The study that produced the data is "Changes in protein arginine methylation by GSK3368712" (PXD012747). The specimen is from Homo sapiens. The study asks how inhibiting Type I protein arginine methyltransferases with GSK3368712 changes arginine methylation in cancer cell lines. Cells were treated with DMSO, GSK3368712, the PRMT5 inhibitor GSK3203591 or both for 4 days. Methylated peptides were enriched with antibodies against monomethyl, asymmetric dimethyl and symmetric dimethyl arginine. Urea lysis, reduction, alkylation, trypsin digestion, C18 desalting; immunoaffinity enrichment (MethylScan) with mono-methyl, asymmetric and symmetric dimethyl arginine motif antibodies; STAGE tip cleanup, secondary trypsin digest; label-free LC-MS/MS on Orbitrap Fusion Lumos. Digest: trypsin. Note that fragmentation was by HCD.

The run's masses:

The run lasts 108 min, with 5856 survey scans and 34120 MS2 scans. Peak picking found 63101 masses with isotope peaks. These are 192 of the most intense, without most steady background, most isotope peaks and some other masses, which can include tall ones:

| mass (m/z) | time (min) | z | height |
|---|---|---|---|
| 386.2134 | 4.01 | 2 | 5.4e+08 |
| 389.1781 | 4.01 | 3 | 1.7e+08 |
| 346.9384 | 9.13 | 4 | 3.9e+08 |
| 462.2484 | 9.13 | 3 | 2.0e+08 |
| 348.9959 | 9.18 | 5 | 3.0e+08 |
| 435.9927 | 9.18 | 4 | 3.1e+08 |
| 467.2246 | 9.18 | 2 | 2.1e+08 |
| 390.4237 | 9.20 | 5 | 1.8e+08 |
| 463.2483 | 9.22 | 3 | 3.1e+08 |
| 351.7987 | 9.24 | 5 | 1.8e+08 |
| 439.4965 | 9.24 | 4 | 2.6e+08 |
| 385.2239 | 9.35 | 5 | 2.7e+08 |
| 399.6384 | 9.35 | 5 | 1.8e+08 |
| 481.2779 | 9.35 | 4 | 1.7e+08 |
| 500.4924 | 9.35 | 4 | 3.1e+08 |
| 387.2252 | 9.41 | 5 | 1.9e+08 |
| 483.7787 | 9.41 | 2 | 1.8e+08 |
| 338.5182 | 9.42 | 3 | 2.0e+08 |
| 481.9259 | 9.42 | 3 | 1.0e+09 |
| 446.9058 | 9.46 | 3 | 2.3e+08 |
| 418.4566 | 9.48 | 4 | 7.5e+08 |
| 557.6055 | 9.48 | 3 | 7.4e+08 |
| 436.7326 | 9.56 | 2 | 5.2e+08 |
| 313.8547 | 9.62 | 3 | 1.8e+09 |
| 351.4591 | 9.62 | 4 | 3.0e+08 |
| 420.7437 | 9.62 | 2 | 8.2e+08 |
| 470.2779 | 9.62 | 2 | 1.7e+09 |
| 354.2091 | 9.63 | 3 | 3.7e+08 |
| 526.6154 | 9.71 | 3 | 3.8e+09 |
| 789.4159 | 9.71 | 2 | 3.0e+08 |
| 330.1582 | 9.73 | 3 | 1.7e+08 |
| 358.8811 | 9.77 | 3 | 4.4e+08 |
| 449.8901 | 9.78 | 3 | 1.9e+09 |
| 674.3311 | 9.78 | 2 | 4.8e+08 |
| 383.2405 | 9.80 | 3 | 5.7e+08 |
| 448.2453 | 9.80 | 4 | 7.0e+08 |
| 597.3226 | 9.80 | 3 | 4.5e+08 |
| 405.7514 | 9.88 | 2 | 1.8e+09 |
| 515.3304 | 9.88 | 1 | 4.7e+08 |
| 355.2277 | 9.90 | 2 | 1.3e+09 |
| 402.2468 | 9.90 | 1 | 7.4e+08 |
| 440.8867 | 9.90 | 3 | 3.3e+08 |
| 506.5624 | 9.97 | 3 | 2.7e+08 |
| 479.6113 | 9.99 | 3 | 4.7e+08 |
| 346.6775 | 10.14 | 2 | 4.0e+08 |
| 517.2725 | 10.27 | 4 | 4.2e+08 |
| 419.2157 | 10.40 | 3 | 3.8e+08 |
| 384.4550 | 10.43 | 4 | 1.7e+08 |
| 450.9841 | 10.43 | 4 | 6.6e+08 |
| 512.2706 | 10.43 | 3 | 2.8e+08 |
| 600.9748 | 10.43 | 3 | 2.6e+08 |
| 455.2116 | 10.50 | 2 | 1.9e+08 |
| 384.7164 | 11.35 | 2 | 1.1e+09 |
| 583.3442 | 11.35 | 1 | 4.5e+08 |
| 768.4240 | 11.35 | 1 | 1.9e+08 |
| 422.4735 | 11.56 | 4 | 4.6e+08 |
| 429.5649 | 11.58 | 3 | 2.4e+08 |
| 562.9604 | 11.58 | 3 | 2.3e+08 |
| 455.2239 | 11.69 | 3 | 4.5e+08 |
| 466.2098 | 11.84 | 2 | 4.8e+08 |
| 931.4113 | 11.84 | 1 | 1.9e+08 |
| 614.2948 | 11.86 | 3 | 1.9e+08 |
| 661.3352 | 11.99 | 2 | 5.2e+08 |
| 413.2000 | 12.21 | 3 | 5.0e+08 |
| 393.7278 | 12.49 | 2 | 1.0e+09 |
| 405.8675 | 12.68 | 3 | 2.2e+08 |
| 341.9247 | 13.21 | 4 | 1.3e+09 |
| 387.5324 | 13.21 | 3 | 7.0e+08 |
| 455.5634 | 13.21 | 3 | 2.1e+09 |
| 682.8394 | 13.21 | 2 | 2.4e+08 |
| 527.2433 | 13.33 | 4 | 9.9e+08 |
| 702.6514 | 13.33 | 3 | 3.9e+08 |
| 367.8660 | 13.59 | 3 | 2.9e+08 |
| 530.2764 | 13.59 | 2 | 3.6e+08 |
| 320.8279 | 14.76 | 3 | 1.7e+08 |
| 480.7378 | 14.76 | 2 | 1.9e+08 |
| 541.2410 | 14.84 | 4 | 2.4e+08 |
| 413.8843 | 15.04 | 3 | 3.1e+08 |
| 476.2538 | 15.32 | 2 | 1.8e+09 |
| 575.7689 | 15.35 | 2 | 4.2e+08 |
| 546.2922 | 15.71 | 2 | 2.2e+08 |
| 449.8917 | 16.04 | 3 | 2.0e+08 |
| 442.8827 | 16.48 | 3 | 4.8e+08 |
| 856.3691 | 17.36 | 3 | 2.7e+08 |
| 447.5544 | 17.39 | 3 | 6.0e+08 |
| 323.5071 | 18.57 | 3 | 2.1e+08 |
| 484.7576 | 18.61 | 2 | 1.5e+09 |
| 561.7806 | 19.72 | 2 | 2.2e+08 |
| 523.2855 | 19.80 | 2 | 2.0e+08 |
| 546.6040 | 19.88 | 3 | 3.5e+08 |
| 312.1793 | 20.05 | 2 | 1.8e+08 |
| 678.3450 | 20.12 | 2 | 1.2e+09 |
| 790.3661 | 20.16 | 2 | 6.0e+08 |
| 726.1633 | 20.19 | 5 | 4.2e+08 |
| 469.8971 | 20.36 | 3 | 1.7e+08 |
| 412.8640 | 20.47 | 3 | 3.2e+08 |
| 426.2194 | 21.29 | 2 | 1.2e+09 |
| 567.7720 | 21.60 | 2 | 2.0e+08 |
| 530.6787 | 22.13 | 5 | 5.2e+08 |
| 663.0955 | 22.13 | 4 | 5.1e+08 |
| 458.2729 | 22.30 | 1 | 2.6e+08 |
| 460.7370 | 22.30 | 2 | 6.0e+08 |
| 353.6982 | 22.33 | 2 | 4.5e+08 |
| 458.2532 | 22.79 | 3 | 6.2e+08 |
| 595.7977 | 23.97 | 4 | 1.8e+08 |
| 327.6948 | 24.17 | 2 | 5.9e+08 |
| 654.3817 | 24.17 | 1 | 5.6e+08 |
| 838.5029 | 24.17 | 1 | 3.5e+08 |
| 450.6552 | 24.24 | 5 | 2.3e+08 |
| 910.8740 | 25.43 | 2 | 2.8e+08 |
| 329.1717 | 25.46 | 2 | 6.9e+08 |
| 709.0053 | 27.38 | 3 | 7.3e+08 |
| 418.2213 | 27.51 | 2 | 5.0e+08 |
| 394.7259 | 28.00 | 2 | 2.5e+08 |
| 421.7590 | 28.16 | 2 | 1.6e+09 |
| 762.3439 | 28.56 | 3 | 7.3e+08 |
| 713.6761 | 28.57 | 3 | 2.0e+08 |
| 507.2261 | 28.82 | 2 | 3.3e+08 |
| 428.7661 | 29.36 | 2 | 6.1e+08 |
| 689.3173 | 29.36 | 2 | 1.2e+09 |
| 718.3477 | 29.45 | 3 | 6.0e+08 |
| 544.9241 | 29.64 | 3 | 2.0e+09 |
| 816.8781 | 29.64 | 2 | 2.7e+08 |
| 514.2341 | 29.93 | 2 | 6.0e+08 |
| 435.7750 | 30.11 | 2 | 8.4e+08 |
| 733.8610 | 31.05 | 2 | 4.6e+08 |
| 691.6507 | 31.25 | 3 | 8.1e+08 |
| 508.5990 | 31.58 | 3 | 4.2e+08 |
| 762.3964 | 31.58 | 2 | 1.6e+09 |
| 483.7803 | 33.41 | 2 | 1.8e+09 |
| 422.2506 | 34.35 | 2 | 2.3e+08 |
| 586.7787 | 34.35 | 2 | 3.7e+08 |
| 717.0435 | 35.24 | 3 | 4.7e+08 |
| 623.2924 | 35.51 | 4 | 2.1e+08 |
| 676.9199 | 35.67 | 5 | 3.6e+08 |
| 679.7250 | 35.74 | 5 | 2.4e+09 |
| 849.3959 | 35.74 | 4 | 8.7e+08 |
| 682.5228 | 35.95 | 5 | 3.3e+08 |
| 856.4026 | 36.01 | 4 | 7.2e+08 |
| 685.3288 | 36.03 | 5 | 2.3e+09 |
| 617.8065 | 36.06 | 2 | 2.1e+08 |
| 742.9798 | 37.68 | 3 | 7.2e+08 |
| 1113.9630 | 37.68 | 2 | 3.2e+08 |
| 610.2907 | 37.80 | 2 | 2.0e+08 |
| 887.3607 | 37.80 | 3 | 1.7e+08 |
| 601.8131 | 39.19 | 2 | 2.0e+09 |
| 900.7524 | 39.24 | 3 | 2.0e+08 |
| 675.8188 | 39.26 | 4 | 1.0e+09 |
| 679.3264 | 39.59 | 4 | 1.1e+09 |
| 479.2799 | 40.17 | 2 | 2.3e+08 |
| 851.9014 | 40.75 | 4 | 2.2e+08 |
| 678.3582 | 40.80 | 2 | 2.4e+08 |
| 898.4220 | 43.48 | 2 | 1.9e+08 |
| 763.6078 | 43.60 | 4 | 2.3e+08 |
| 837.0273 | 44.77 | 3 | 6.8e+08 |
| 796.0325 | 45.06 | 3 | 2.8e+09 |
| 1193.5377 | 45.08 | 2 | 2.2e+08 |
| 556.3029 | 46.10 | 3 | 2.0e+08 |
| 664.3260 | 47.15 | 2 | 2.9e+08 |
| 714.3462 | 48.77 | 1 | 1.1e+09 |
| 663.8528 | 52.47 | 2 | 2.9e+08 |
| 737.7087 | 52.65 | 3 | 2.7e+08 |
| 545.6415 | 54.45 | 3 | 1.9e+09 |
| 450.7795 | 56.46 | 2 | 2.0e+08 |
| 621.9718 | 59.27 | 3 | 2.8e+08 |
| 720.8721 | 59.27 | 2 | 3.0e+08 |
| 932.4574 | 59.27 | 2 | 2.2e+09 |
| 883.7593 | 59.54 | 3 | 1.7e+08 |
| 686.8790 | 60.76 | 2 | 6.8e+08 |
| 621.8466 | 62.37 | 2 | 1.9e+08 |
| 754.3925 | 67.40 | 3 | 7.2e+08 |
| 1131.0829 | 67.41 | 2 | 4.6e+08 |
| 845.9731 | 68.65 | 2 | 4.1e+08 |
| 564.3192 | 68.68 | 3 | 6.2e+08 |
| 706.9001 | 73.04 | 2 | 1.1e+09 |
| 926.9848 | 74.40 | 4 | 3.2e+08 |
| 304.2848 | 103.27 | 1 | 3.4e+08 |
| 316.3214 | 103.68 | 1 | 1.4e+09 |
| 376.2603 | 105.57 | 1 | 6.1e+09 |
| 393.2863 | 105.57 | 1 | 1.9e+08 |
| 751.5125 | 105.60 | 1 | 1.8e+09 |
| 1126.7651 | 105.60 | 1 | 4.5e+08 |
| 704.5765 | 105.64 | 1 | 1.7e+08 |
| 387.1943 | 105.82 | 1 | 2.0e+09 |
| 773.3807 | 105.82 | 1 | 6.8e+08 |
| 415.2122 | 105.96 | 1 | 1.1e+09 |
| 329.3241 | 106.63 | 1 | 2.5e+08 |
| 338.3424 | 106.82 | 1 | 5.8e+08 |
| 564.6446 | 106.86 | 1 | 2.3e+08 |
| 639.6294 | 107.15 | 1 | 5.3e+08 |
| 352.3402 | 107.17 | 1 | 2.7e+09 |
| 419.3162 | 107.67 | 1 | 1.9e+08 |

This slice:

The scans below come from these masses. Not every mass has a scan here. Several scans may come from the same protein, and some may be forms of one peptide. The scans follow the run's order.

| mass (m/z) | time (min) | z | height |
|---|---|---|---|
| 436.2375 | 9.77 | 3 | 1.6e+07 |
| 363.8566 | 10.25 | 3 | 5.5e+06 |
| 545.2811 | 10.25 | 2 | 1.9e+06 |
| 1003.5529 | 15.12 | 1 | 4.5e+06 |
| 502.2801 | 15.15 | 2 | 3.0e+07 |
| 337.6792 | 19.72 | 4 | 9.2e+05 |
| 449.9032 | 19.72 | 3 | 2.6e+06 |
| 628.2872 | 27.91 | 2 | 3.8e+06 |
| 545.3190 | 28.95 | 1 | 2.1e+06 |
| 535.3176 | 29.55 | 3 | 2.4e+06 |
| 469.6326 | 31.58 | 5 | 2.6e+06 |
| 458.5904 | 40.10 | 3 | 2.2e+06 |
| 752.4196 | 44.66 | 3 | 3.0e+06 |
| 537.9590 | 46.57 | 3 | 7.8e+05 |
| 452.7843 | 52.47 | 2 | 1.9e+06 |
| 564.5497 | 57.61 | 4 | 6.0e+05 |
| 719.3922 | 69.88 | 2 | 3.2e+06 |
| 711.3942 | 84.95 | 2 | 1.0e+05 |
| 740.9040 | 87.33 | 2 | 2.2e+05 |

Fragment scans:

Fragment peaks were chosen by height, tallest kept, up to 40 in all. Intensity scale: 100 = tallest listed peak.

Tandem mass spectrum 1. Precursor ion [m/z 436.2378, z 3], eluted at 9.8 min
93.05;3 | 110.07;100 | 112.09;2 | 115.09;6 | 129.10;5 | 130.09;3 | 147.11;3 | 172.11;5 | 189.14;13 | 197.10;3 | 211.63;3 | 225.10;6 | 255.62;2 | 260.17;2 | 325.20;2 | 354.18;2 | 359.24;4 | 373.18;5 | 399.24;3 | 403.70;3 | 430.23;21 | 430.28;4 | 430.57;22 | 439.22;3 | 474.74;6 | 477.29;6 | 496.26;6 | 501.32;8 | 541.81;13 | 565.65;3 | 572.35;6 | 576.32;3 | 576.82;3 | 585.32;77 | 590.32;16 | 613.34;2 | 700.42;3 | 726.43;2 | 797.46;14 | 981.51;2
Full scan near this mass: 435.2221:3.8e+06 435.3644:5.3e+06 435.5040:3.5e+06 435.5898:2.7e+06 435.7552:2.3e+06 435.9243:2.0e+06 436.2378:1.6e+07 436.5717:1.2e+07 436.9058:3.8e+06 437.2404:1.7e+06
Top hit: HSERPGAAAAVAR[+14.0157] (99%)
Source protein: Cell death regulator Aven (AVEN, Q9NQS1)
Labelled peaks: 110.07 immonium H, 585.32 y(12)^2, 430.57 precursor-NH3^3, 430.23 precursor-H2O^3, 797.46 y(9), 541.81 y(11)^2, 189.14 y(1), 501.32 y(5), 477.29 y(10)^2, 474.74 b(10)^2, 225.10 b(2), 572.35 y(6), 373.18 SER internal, 172.11 y(1)-NH3, 359.24 y(3), 430.28 y(4), 439.22 b(9)^2, 399.24 y(9)^2, 197.10 a(2), 403.70 b(8)^2, 576.82 y(12)-NH3^2, 576.32 y(12)-H2O^2, 700.42 y(8), 260.17 y(2), 112.09 immonium R-NH3, 255.62 b(4)^2

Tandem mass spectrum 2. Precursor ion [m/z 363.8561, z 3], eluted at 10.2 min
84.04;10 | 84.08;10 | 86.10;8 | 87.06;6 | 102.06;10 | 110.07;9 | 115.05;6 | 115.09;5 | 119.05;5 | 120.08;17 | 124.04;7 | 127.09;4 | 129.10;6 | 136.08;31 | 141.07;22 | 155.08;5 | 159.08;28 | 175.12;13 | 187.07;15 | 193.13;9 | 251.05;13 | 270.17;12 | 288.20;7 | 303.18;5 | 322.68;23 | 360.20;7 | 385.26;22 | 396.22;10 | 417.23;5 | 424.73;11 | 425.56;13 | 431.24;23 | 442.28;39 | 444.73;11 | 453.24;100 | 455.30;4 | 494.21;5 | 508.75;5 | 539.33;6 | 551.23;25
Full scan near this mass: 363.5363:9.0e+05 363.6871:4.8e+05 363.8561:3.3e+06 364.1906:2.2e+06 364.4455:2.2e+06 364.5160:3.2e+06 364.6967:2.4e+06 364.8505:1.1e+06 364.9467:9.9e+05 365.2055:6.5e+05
Top hit: GGQHGGGPGPLR (99%)
Source protein: Zinc finger protein ZXDC (ZXDC, Q2QGD7)
Labelled peaks: 442.28 y(4), 551.23 b(7), 385.26 y(3), 175.12 y(1), 270.17 y(5)^2, 84.04 immonium Q-NH3, 193.13 y(3)^2, 110.07 immonium H, 86.10 immonium L/I, 288.20 y(2), 87.06 a(2), 115.05 b(2), 539.33 y(5), 494.21 b(6)

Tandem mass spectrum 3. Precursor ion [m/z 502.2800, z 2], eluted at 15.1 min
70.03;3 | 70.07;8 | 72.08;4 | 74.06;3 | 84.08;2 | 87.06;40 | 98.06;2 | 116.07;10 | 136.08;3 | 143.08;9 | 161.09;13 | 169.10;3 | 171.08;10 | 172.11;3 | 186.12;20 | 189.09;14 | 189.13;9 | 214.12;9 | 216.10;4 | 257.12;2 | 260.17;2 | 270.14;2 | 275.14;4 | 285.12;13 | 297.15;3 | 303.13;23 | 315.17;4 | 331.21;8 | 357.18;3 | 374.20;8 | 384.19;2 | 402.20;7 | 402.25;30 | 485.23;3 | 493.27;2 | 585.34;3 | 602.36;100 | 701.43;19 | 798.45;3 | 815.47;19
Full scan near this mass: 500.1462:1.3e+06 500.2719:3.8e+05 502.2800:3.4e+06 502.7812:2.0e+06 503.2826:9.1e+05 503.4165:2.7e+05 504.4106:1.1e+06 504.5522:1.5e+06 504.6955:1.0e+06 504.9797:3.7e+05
Top hit: STNVTVAAAR[+14.0157] (99%)
Source protein: DBIRD complex subunit ZNF326 (ZNF326, Q5BKZ1)
Labelled peaks: 602.36 y(6), 87.06 immonium N, 402.25 y(4), 303.13 b(3), 186.12 NV-CO internal, 815.47 y(8), 701.43 y(7), 189.09 b(2), 161.09 a(2), 285.12 b(3)-H2O, 171.08 b(2)-H2O, 143.08 AA internal, 189.13 y(1), 214.12 NV internal, 374.20 a(4), 331.21 y(3), 402.20 b(4), 72.08 immonium V, 275.14 a(3), 315.17 TNV internal, 216.10 TN internal, 297.15 TNV-H2O internal, 585.34 y(6)-NH3, 485.23 b(5)-H2O, 798.45 y(8)-NH3, 74.06 immonium T, 172.11 y(1)-NH3, 260.17 y(2), 384.19 b(4)-H2O, 493.27 precursor-H2O^2

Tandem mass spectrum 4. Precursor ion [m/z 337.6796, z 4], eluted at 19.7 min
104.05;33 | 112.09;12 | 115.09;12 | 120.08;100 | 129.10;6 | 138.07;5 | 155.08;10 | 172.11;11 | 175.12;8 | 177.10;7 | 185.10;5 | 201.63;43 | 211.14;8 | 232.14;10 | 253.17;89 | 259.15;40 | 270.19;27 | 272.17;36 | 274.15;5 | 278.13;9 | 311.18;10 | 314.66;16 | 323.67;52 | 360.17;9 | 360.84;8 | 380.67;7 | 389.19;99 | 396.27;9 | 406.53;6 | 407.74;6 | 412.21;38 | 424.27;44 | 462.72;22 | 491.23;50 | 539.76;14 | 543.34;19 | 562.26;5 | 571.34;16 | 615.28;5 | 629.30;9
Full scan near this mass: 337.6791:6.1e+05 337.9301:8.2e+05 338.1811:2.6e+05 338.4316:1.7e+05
Top hit: LRPGFMEDR[+14.0157]GR (98%)
Source protein: DBIRD complex subunit ZNF326 (ZNF326, Q5BKZ1)
Labelled peaks: 120.08 immonium F, 389.19 y(6)^2, 253.17 b(2)-NH3, 323.67 y(5)^2, 491.23 y(8)^2, 424.27 b(4), 201.63 y(3)^2, 259.15 y(4)^2, 412.21 y(10)^3, 104.05 immonium M, 270.19 b(2), 462.72 y(7)^2, 543.34 a(5), 571.34 b(5), 314.66 y(5)-H2O^2, 539.76 y(9)^2, 112.09 immonium R-NH3, 155.08 PG internal, 232.14 y(2), 311.18 RPG internal, 629.30 y(5)-NH3, 360.17 y(9)^3, 396.27 a(4), 175.12 y(1), 380.67 y(6)-NH3^2

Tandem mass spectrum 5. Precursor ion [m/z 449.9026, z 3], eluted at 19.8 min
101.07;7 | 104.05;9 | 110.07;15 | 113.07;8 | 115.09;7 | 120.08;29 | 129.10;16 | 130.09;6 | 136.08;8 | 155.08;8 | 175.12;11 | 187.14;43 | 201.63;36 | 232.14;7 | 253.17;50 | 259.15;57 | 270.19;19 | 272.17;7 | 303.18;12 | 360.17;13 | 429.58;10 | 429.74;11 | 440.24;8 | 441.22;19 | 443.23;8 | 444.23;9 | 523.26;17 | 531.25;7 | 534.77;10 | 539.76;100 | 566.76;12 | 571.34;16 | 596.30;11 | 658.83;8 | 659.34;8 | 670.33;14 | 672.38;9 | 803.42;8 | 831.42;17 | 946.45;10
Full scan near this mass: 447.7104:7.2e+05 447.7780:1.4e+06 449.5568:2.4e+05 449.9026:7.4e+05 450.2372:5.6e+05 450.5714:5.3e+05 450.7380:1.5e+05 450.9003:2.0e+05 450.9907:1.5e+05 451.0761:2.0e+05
Same neutral mass as scan 4, at another charge and at about the same time. Shared peaks include scan 4's b(2), b(5), y(1), y(2), y(3)^2, y(4)^2, y(9)^2 and y(9)^3.
Top hit: LRPGFMEDR[+14.0157]GR (99%)
Source protein: DBIRD complex subunit ZNF326 (ZNF326, Q5BKZ1)
Labelled peaks: 539.76 y(9)^2, 259.15 y(4)^2, 253.17 b(2)-NH3, 201.63 y(3)^2, 120.08 immonium F, 270.19 b(2), 831.42 b(7), 571.34 b(5), 360.17 y(9)^3, 175.12 y(1), 946.45 b(8), 104.05 immonium M, 444.23 precursor-NH3^3, 155.08 PG internal, 803.42 a(7), 232.14 y(2), 531.25 y(9)-NH3^2

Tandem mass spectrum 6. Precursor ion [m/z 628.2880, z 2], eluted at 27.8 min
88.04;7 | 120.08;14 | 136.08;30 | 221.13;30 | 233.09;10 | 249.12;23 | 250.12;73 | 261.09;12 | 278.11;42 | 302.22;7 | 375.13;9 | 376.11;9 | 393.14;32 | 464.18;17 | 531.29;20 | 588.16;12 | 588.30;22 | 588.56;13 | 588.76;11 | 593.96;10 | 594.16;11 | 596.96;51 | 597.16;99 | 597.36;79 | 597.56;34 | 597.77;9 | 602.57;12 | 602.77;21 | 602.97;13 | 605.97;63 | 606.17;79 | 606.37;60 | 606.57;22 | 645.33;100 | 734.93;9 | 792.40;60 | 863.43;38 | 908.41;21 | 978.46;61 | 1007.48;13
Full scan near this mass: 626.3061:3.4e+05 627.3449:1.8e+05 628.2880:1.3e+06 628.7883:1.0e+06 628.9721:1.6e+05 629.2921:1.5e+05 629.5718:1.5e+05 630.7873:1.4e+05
Top hit: NYDAFGGPSTGR[+14.0157] (90%)
Source protein: DBIRD complex subunit ZNF326 (ZNF326, Q5BKZ1)
Labelled peaks: 645.33 y(7), 250.12 a(2), 978.46 y(10), 792.40 y(8), 278.11 b(2), 863.43 y(9), 393.14 b(3), 136.08 immonium Y, 531.29 y(5), 464.18 b(4), 120.08 immonium F, 261.09 b(2)-NH3, 375.13 b(3)-H2O, 376.11 b(3)-NH3, 88.04 immonium D

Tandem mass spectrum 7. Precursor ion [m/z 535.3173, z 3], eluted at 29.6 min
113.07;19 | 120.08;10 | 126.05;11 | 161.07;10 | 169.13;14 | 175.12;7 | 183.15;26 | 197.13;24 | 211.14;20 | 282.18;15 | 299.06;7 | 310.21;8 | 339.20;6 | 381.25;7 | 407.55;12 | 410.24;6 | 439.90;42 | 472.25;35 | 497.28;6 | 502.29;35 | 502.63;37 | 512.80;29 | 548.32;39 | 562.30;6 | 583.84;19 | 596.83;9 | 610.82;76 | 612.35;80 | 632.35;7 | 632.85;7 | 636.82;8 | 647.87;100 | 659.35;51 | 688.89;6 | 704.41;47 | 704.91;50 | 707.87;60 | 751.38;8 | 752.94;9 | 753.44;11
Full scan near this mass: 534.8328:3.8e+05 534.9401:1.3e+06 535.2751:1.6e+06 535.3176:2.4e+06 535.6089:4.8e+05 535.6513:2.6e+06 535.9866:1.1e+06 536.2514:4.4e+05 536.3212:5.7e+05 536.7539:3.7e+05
Top hit: VPLAGAAGGPGIGR[+28.0313]AAGR[+28.0313] (35%)
Source protein: Small nuclear ribonucleoprotein-associated proteins B and B' (SNRPB, P14678), if the peptide is right
Labelled peaks: 647.87 y(15)^2, 612.35 y(14)^2, 704.91 y(16)^2 M+1, 704.41 y(16)^2, 548.32 y(12)^2, 502.63 y(17)^3 M+1, 502.29 y(17)^3, 512.80 y(11)^2, 197.13 b(2), 583.84 y(13)^2, 282.18 PLA internal, 169.13 a(2), 753.44 y(17)^2 M+1, 752.94 y(17)^2, 310.21 b(3), 381.25 b(4), 410.24 PLAGA internal, 339.20 PLAG internal

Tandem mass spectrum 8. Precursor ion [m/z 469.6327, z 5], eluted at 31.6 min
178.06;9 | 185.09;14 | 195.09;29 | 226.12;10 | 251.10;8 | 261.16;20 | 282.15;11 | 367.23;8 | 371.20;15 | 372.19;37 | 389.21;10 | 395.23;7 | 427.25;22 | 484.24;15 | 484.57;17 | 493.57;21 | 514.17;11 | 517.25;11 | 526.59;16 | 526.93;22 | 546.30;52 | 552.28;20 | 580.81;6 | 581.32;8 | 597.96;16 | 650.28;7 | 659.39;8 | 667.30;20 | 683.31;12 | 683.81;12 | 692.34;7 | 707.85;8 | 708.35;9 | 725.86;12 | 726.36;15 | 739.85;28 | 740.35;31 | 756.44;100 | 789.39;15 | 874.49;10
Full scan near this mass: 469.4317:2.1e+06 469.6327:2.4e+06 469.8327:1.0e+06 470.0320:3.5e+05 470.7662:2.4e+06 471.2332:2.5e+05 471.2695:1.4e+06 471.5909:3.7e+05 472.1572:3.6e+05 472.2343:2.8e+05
Top hit: GHM[+15.9949]GDFGSIHRPGIVVDYQNK isolated at M+1 (85%)
Source protein: DBIRD complex subunit ZNF326 (ZNF326, Q5BKZ1)
Labelled peaks: 372.19 y(3)-NH3, 740.35 b(14)^2 M+1, 195.09 b(2), 739.85 b(14)^2, 526.93 b(15)^3 M+1, 493.57 b(14)^3, 552.28 y(4), 261.16 y(2), 667.30 y(5), 526.59 b(15)^3, 597.96 b(17)^3, 371.20 y(3)-H2O, 789.39 b(15)^2, 683.81 b(13)^2 M+1, 683.31 b(13)^2, 514.17 b(5), 389.21 y(3), 367.23 PGIV internal, 650.28 y(5)-NH3

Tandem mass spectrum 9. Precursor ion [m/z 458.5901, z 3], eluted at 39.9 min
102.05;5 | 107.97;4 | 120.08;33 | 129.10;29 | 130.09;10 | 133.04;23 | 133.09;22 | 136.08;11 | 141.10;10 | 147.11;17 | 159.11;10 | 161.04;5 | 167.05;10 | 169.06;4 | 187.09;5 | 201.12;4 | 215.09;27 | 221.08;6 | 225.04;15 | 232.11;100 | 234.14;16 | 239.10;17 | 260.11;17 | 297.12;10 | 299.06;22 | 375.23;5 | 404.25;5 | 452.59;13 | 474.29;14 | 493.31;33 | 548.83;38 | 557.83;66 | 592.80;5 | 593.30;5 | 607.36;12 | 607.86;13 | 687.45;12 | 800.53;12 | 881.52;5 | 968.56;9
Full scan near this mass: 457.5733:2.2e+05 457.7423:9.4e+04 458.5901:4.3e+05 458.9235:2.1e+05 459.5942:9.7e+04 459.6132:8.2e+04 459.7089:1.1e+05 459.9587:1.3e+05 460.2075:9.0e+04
Top hit: C[+57.0215]VEGQLLR[+14.0157]GLSK (99%)
Source protein: Pseudouridylate synthase 7 homolog (PUS7, Q96PZ0)
Labelled peaks: 232.11 a(2), 557.83 y(10)^2, 548.83 y(10)-H2O^2, 493.31 y(9)^2, 129.10 y(1)-H2O, 133.04 a(1), 147.11 y(1), 260.11 b(2), 234.14 y(2), 452.59 precursor-H2O^3, 607.86 y(11)^2 M+1, 687.45 y(6), 607.36 y(11)^2, 800.53 y(7), 130.09 y(1)-NH3, 102.05 immonium E, 404.25 y(4), 201.12 LS internal

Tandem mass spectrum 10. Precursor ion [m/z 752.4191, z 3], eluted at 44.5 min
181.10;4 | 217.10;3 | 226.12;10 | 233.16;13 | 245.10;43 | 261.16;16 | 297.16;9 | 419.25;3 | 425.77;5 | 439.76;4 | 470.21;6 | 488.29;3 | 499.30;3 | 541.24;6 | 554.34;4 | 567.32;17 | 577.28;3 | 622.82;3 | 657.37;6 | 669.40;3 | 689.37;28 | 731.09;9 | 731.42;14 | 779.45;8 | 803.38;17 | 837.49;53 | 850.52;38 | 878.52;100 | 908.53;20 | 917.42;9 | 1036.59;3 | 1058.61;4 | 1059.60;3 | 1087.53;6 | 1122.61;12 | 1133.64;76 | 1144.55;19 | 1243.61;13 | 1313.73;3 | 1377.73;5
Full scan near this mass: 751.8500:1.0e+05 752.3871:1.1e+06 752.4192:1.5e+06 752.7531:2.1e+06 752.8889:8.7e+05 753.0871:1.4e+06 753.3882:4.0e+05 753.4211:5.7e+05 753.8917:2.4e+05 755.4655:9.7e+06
Top hit: [+28.0313]-AAGRGIPAGVPM[+15.9949]PQAPAGLAGPVR (40%)
Source protein: Small nuclear ribonucleoprotein-associated proteins B and B' (SNRPB, P14678), if the peptide is right
Labelled peaks: 878.52 b(10), 1133.64 y(12), 837.49 y(9), 245.10 PM[+15.9949] internal, 850.52 a(10), 689.37 y(14)^2, 908.53 y(10), 567.32 y(12)^2, 731.42 precursor-CH4SO^3 M+1, 1122.61 b(12), 226.12 PQ internal, 297.16 PQA internal, 731.09 precursor-CH4SO^3, 779.45 b(9), 470.21 PM[+15.9949]PQ internal, 541.24 PM[+15.9949]PQA internal, 657.37 y(14)-CH4SO^2, 1377.73 y(14), 439.76 b(10)^2, 1058.61 b(12)-CH4SO, 554.34 b(6), 1036.59 y(11), 488.29 b(11)^2, 1313.73 y(14)-CH4SO, 669.40 y(7), 217.10 PM[+15.9949]-CO internal, 419.25 y(9)^2, 499.30 y(5)

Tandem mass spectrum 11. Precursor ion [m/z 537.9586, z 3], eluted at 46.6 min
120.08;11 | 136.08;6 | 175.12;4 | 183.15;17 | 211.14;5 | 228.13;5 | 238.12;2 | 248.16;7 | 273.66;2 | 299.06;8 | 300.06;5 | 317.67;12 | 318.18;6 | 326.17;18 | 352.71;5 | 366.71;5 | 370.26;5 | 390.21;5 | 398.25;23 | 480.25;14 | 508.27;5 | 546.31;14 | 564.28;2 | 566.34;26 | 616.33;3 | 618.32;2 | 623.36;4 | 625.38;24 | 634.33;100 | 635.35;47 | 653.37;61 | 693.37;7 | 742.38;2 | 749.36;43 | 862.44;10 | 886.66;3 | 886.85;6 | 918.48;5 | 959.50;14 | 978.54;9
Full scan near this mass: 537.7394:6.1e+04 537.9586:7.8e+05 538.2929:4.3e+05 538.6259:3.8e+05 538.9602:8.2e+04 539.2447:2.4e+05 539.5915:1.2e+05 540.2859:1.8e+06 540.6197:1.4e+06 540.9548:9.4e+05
Top hit: R[+14.0157]GGIPASPIDPFQSR (99%)
Source protein: E3 ubiquitin-protein ligase TRIM47 (TRIM47, Q96LD4)
Labelled peaks: 634.33 y(5), 653.37 b(7), 749.36 y(6), 566.34 b(6), 625.38 a(7), 398.25 b(4), 326.17 PID internal, 183.15 IP-CO internal, 959.50 y(8), 480.25 y(8)^2, 317.67 y(5)^2, 120.08 immonium F, 862.44 y(7), 978.54 b(10), 248.16 b(5)^2, 318.18 b(7)-H2O^2, 370.26 a(4), 390.21 y(3), 228.13 GGI internal, 211.14 IP internal, 366.71 b(8)-H2O^2, 175.12 y(1)

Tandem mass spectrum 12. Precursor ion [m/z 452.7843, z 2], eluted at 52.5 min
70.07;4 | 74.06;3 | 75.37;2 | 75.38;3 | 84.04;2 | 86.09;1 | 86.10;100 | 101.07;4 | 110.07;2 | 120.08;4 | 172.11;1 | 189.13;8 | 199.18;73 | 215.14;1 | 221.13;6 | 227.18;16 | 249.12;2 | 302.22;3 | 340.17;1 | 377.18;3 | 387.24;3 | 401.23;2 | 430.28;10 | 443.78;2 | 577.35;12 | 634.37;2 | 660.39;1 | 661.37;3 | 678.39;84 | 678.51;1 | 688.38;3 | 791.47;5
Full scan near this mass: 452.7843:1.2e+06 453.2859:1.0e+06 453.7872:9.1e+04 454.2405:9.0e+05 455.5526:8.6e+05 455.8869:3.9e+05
Top hit: LITFQLR[+14.0157] (99%)
Source protein: E3 ubiquitin-protein ligase TRIM33 (TRIM33, Q9UPN9)
Labelled peaks: 86.10 immonium L/I, 678.39 y(5), 199.18 a(2), 227.18 b(2), 577.35 y(4), 430.28 y(3), 189.13 y(1), 221.13 TF-CO internal, 791.47 y(6), 120.08 immonium F, 101.07 immonium Q, 661.37 y(5)-NH3, 387.24 y(6)-H2O^2, 377.18 TFQ internal, 302.22 y(2), 74.06 immonium T, 249.12 TF internal, 443.78 precursor-H2O^2, 84.04 immonium Q-NH3, 215.14 IT internal, 660.39 y(5)-H2O, 172.11 y(1)-NH3

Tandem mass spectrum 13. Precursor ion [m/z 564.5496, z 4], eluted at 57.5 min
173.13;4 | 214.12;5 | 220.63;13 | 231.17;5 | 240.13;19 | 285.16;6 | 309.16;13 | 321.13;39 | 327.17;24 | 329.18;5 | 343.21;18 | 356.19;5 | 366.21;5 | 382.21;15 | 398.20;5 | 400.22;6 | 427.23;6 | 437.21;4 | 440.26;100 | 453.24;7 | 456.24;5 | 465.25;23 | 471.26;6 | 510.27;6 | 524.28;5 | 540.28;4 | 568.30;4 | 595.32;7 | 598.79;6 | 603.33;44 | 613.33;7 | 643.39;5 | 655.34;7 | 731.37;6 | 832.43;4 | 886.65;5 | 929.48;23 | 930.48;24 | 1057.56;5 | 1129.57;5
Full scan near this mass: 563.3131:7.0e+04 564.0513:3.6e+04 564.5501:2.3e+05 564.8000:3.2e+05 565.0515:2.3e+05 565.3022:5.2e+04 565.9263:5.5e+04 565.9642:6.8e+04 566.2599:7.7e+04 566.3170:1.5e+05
Top hit: GTVAAAAAAATASIAGAPTQYPPGR[+14.0157] (90%)
Source protein: Small nuclear ribonucleoprotein-associated proteins B and B' (SNRPB, P14678)
Labelled peaks: 440.26 y(4), 603.33 y(5), 930.48 y(8) M+1, 327.17 PTQ internal, 929.48 y(8), 465.25 y(8)^2, 240.13 b(3)-H2O, 343.21 y(3), 382.21 b(5)-H2O, 309.16 PTQ-H2O internal, 220.63 y(4)^2, 613.33 b(8), 453.24 b(6)-H2O, 595.32 b(8)-H2O, 471.26 b(6), 400.22 b(5), 731.37 y(6), 285.16 AAAA internal, 1057.56 y(10), 456.24 y(8)-H2O^2, 524.28 b(7)-H2O, 214.12 AAA internal, 329.18 b(4), 398.20 APTQ internal, 832.43 y(7)

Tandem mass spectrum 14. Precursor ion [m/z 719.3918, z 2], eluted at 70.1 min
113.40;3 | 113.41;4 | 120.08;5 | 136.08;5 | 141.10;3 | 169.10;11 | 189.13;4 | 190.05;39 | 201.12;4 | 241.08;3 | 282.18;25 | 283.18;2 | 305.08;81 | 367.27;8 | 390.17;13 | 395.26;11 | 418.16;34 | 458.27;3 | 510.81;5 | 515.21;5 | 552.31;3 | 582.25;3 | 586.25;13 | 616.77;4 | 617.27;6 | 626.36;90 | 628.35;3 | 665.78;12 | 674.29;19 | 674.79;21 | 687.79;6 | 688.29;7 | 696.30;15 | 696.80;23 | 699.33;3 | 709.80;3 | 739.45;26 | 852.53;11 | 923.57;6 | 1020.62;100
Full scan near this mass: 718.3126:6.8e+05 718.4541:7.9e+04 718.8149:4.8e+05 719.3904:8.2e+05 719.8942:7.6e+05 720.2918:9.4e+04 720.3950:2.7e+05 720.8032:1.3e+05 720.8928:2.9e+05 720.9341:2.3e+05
Top hit: [+42.0106]-M[+15.9949]DLPALLPAPTAR[+14.0157] (99%)
Source protein: Zinc finger protein ZXDC (ZXDC, Q2QGD7)
Labelled peaks: 1020.62 y(10), 626.36 y(6), 305.08 b(2), 190.05 b(1), 418.16 b(3), 739.45 y(7), 282.18 LPA internal, 390.17 a(3), 586.25 b(5), 852.53 y(8), 169.10 PA internal, 395.26 LPAL internal, 923.57 y(9), 515.21 b(4), 510.81 y(10)^2, 189.13 y(1), 699.33 b(6), 141.10 PA-CO internal, 458.27 y(4), 241.08 b(2)-CH4SO

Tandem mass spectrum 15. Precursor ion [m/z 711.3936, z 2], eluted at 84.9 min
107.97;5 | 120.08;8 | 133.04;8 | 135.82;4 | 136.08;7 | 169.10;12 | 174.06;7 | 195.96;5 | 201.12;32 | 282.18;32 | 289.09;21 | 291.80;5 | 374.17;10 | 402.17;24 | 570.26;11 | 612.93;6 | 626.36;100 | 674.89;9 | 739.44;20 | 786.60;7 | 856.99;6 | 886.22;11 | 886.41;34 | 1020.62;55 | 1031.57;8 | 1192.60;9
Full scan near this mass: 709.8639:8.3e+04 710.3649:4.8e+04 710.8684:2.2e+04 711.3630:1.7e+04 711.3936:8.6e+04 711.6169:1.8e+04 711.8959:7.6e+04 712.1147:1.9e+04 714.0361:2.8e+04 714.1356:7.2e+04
Compared with scan 14, the neutral mass is about 16.00 Da lighter. Recurring here: that scan's y(6), y(7) and y(10). Moved by the same mass: scan 14's b(1) to 174.06, b(2) to 289.09, b(3) to 402.17, b(5) to 570.26.
Top hit: [+42.0106]-MDLPALLPAPTAR[+14.0157] (99%)
Source protein: Zinc finger protein ZXDC (ZXDC, Q2QGD7)
Labelled peaks: 626.36 y(6), 1020.62 y(10), 282.18 LPA internal, 402.17 b(3), 289.09 b(2), 739.44 y(7), 169.10 PA internal, 570.26 b(5), 374.17 a(3), 174.06 b(1)

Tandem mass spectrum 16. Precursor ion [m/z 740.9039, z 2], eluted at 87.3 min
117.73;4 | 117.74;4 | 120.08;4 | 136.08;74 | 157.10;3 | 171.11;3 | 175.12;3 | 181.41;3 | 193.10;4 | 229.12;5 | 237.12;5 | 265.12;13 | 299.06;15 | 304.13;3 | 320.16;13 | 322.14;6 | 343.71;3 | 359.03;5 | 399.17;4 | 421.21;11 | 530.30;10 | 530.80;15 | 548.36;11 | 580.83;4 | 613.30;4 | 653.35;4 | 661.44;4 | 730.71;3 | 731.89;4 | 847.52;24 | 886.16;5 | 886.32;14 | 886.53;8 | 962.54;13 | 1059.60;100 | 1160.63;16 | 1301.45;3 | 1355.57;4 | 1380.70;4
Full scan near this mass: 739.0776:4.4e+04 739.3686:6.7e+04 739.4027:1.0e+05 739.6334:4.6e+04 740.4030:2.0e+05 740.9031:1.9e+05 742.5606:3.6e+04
Top hit: none found

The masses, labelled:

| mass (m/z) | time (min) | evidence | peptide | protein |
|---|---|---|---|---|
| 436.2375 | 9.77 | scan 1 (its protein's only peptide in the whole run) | HSERPGAAAAVAR[+14.0157] | AVEN (rests on one peptide) |
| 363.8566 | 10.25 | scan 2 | GGQHGGGPGPLR | ZXDC |
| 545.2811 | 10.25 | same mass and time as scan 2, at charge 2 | GGQHGGGPGPLR | ZXDC |
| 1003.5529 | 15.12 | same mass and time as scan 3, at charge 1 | STNVTVAAAR[+14.0157] | ZNF326 |
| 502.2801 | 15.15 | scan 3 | STNVTVAAAR[+14.0157] | ZNF326 |
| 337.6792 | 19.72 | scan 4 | LRPGFMEDR[+14.0157]GR | ZNF326 |
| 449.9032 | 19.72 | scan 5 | LRPGFMEDR[+14.0157]GR | ZNF326 |
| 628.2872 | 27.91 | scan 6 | NYDAFGGPSTGR[+14.0157] | ZNF326 |
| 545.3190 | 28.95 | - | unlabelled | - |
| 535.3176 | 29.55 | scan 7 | VPLAGAAGGPGIGR[+28.0313]AAGR[+28.0313] (only a guess) | SNRPB, if the peptide is right |
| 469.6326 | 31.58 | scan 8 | GHM[+15.9949]GDFGSIHRPGIVVDYQNK isolated at M+1 | ZNF326 |
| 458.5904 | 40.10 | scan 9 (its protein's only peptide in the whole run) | C[+57.0215]VEGQLLR[+14.0157]GLSK | PUS7 (rests on one peptide) |
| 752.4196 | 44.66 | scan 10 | [+28.0313]-AAGRGIPAGVPM[+15.9949]PQAPAGLAGPVR (only a guess) | SNRPB, if the peptide is right |
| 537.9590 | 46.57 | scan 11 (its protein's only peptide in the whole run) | R[+14.0157]GGIPASPIDPFQSR | TRIM47 (rests on one peptide) |
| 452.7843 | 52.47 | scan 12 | LITFQLR[+14.0157] | TRIM33 |
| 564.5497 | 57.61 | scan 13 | GTVAAAAAAATASIAGAPTQYPPGR[+14.0157] | SNRPB |
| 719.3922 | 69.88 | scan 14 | [+42.0106]-M[+15.9949]DLPALLPAPTAR[+14.0157] | ZXDC |
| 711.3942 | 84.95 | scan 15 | [+42.0106]-MDLPALLPAPTAR[+14.0157] | ZXDC |
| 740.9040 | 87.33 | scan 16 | unlabelled | - |

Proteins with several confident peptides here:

- Scans 2, 14 and 15: 2 peptides of Zinc finger protein ZXDC (ZXDC, Q2QGD7). These scans cover residues 1-25 of its 858 residues.
- Scans 3, 4, 5, 6 and 8: 4 peptides of DBIRD complex subunit ZNF326 (ZNF326, Q5BKZ1). These scans cover residues 141-151, 189-200 and 205-235 of its 582 residues.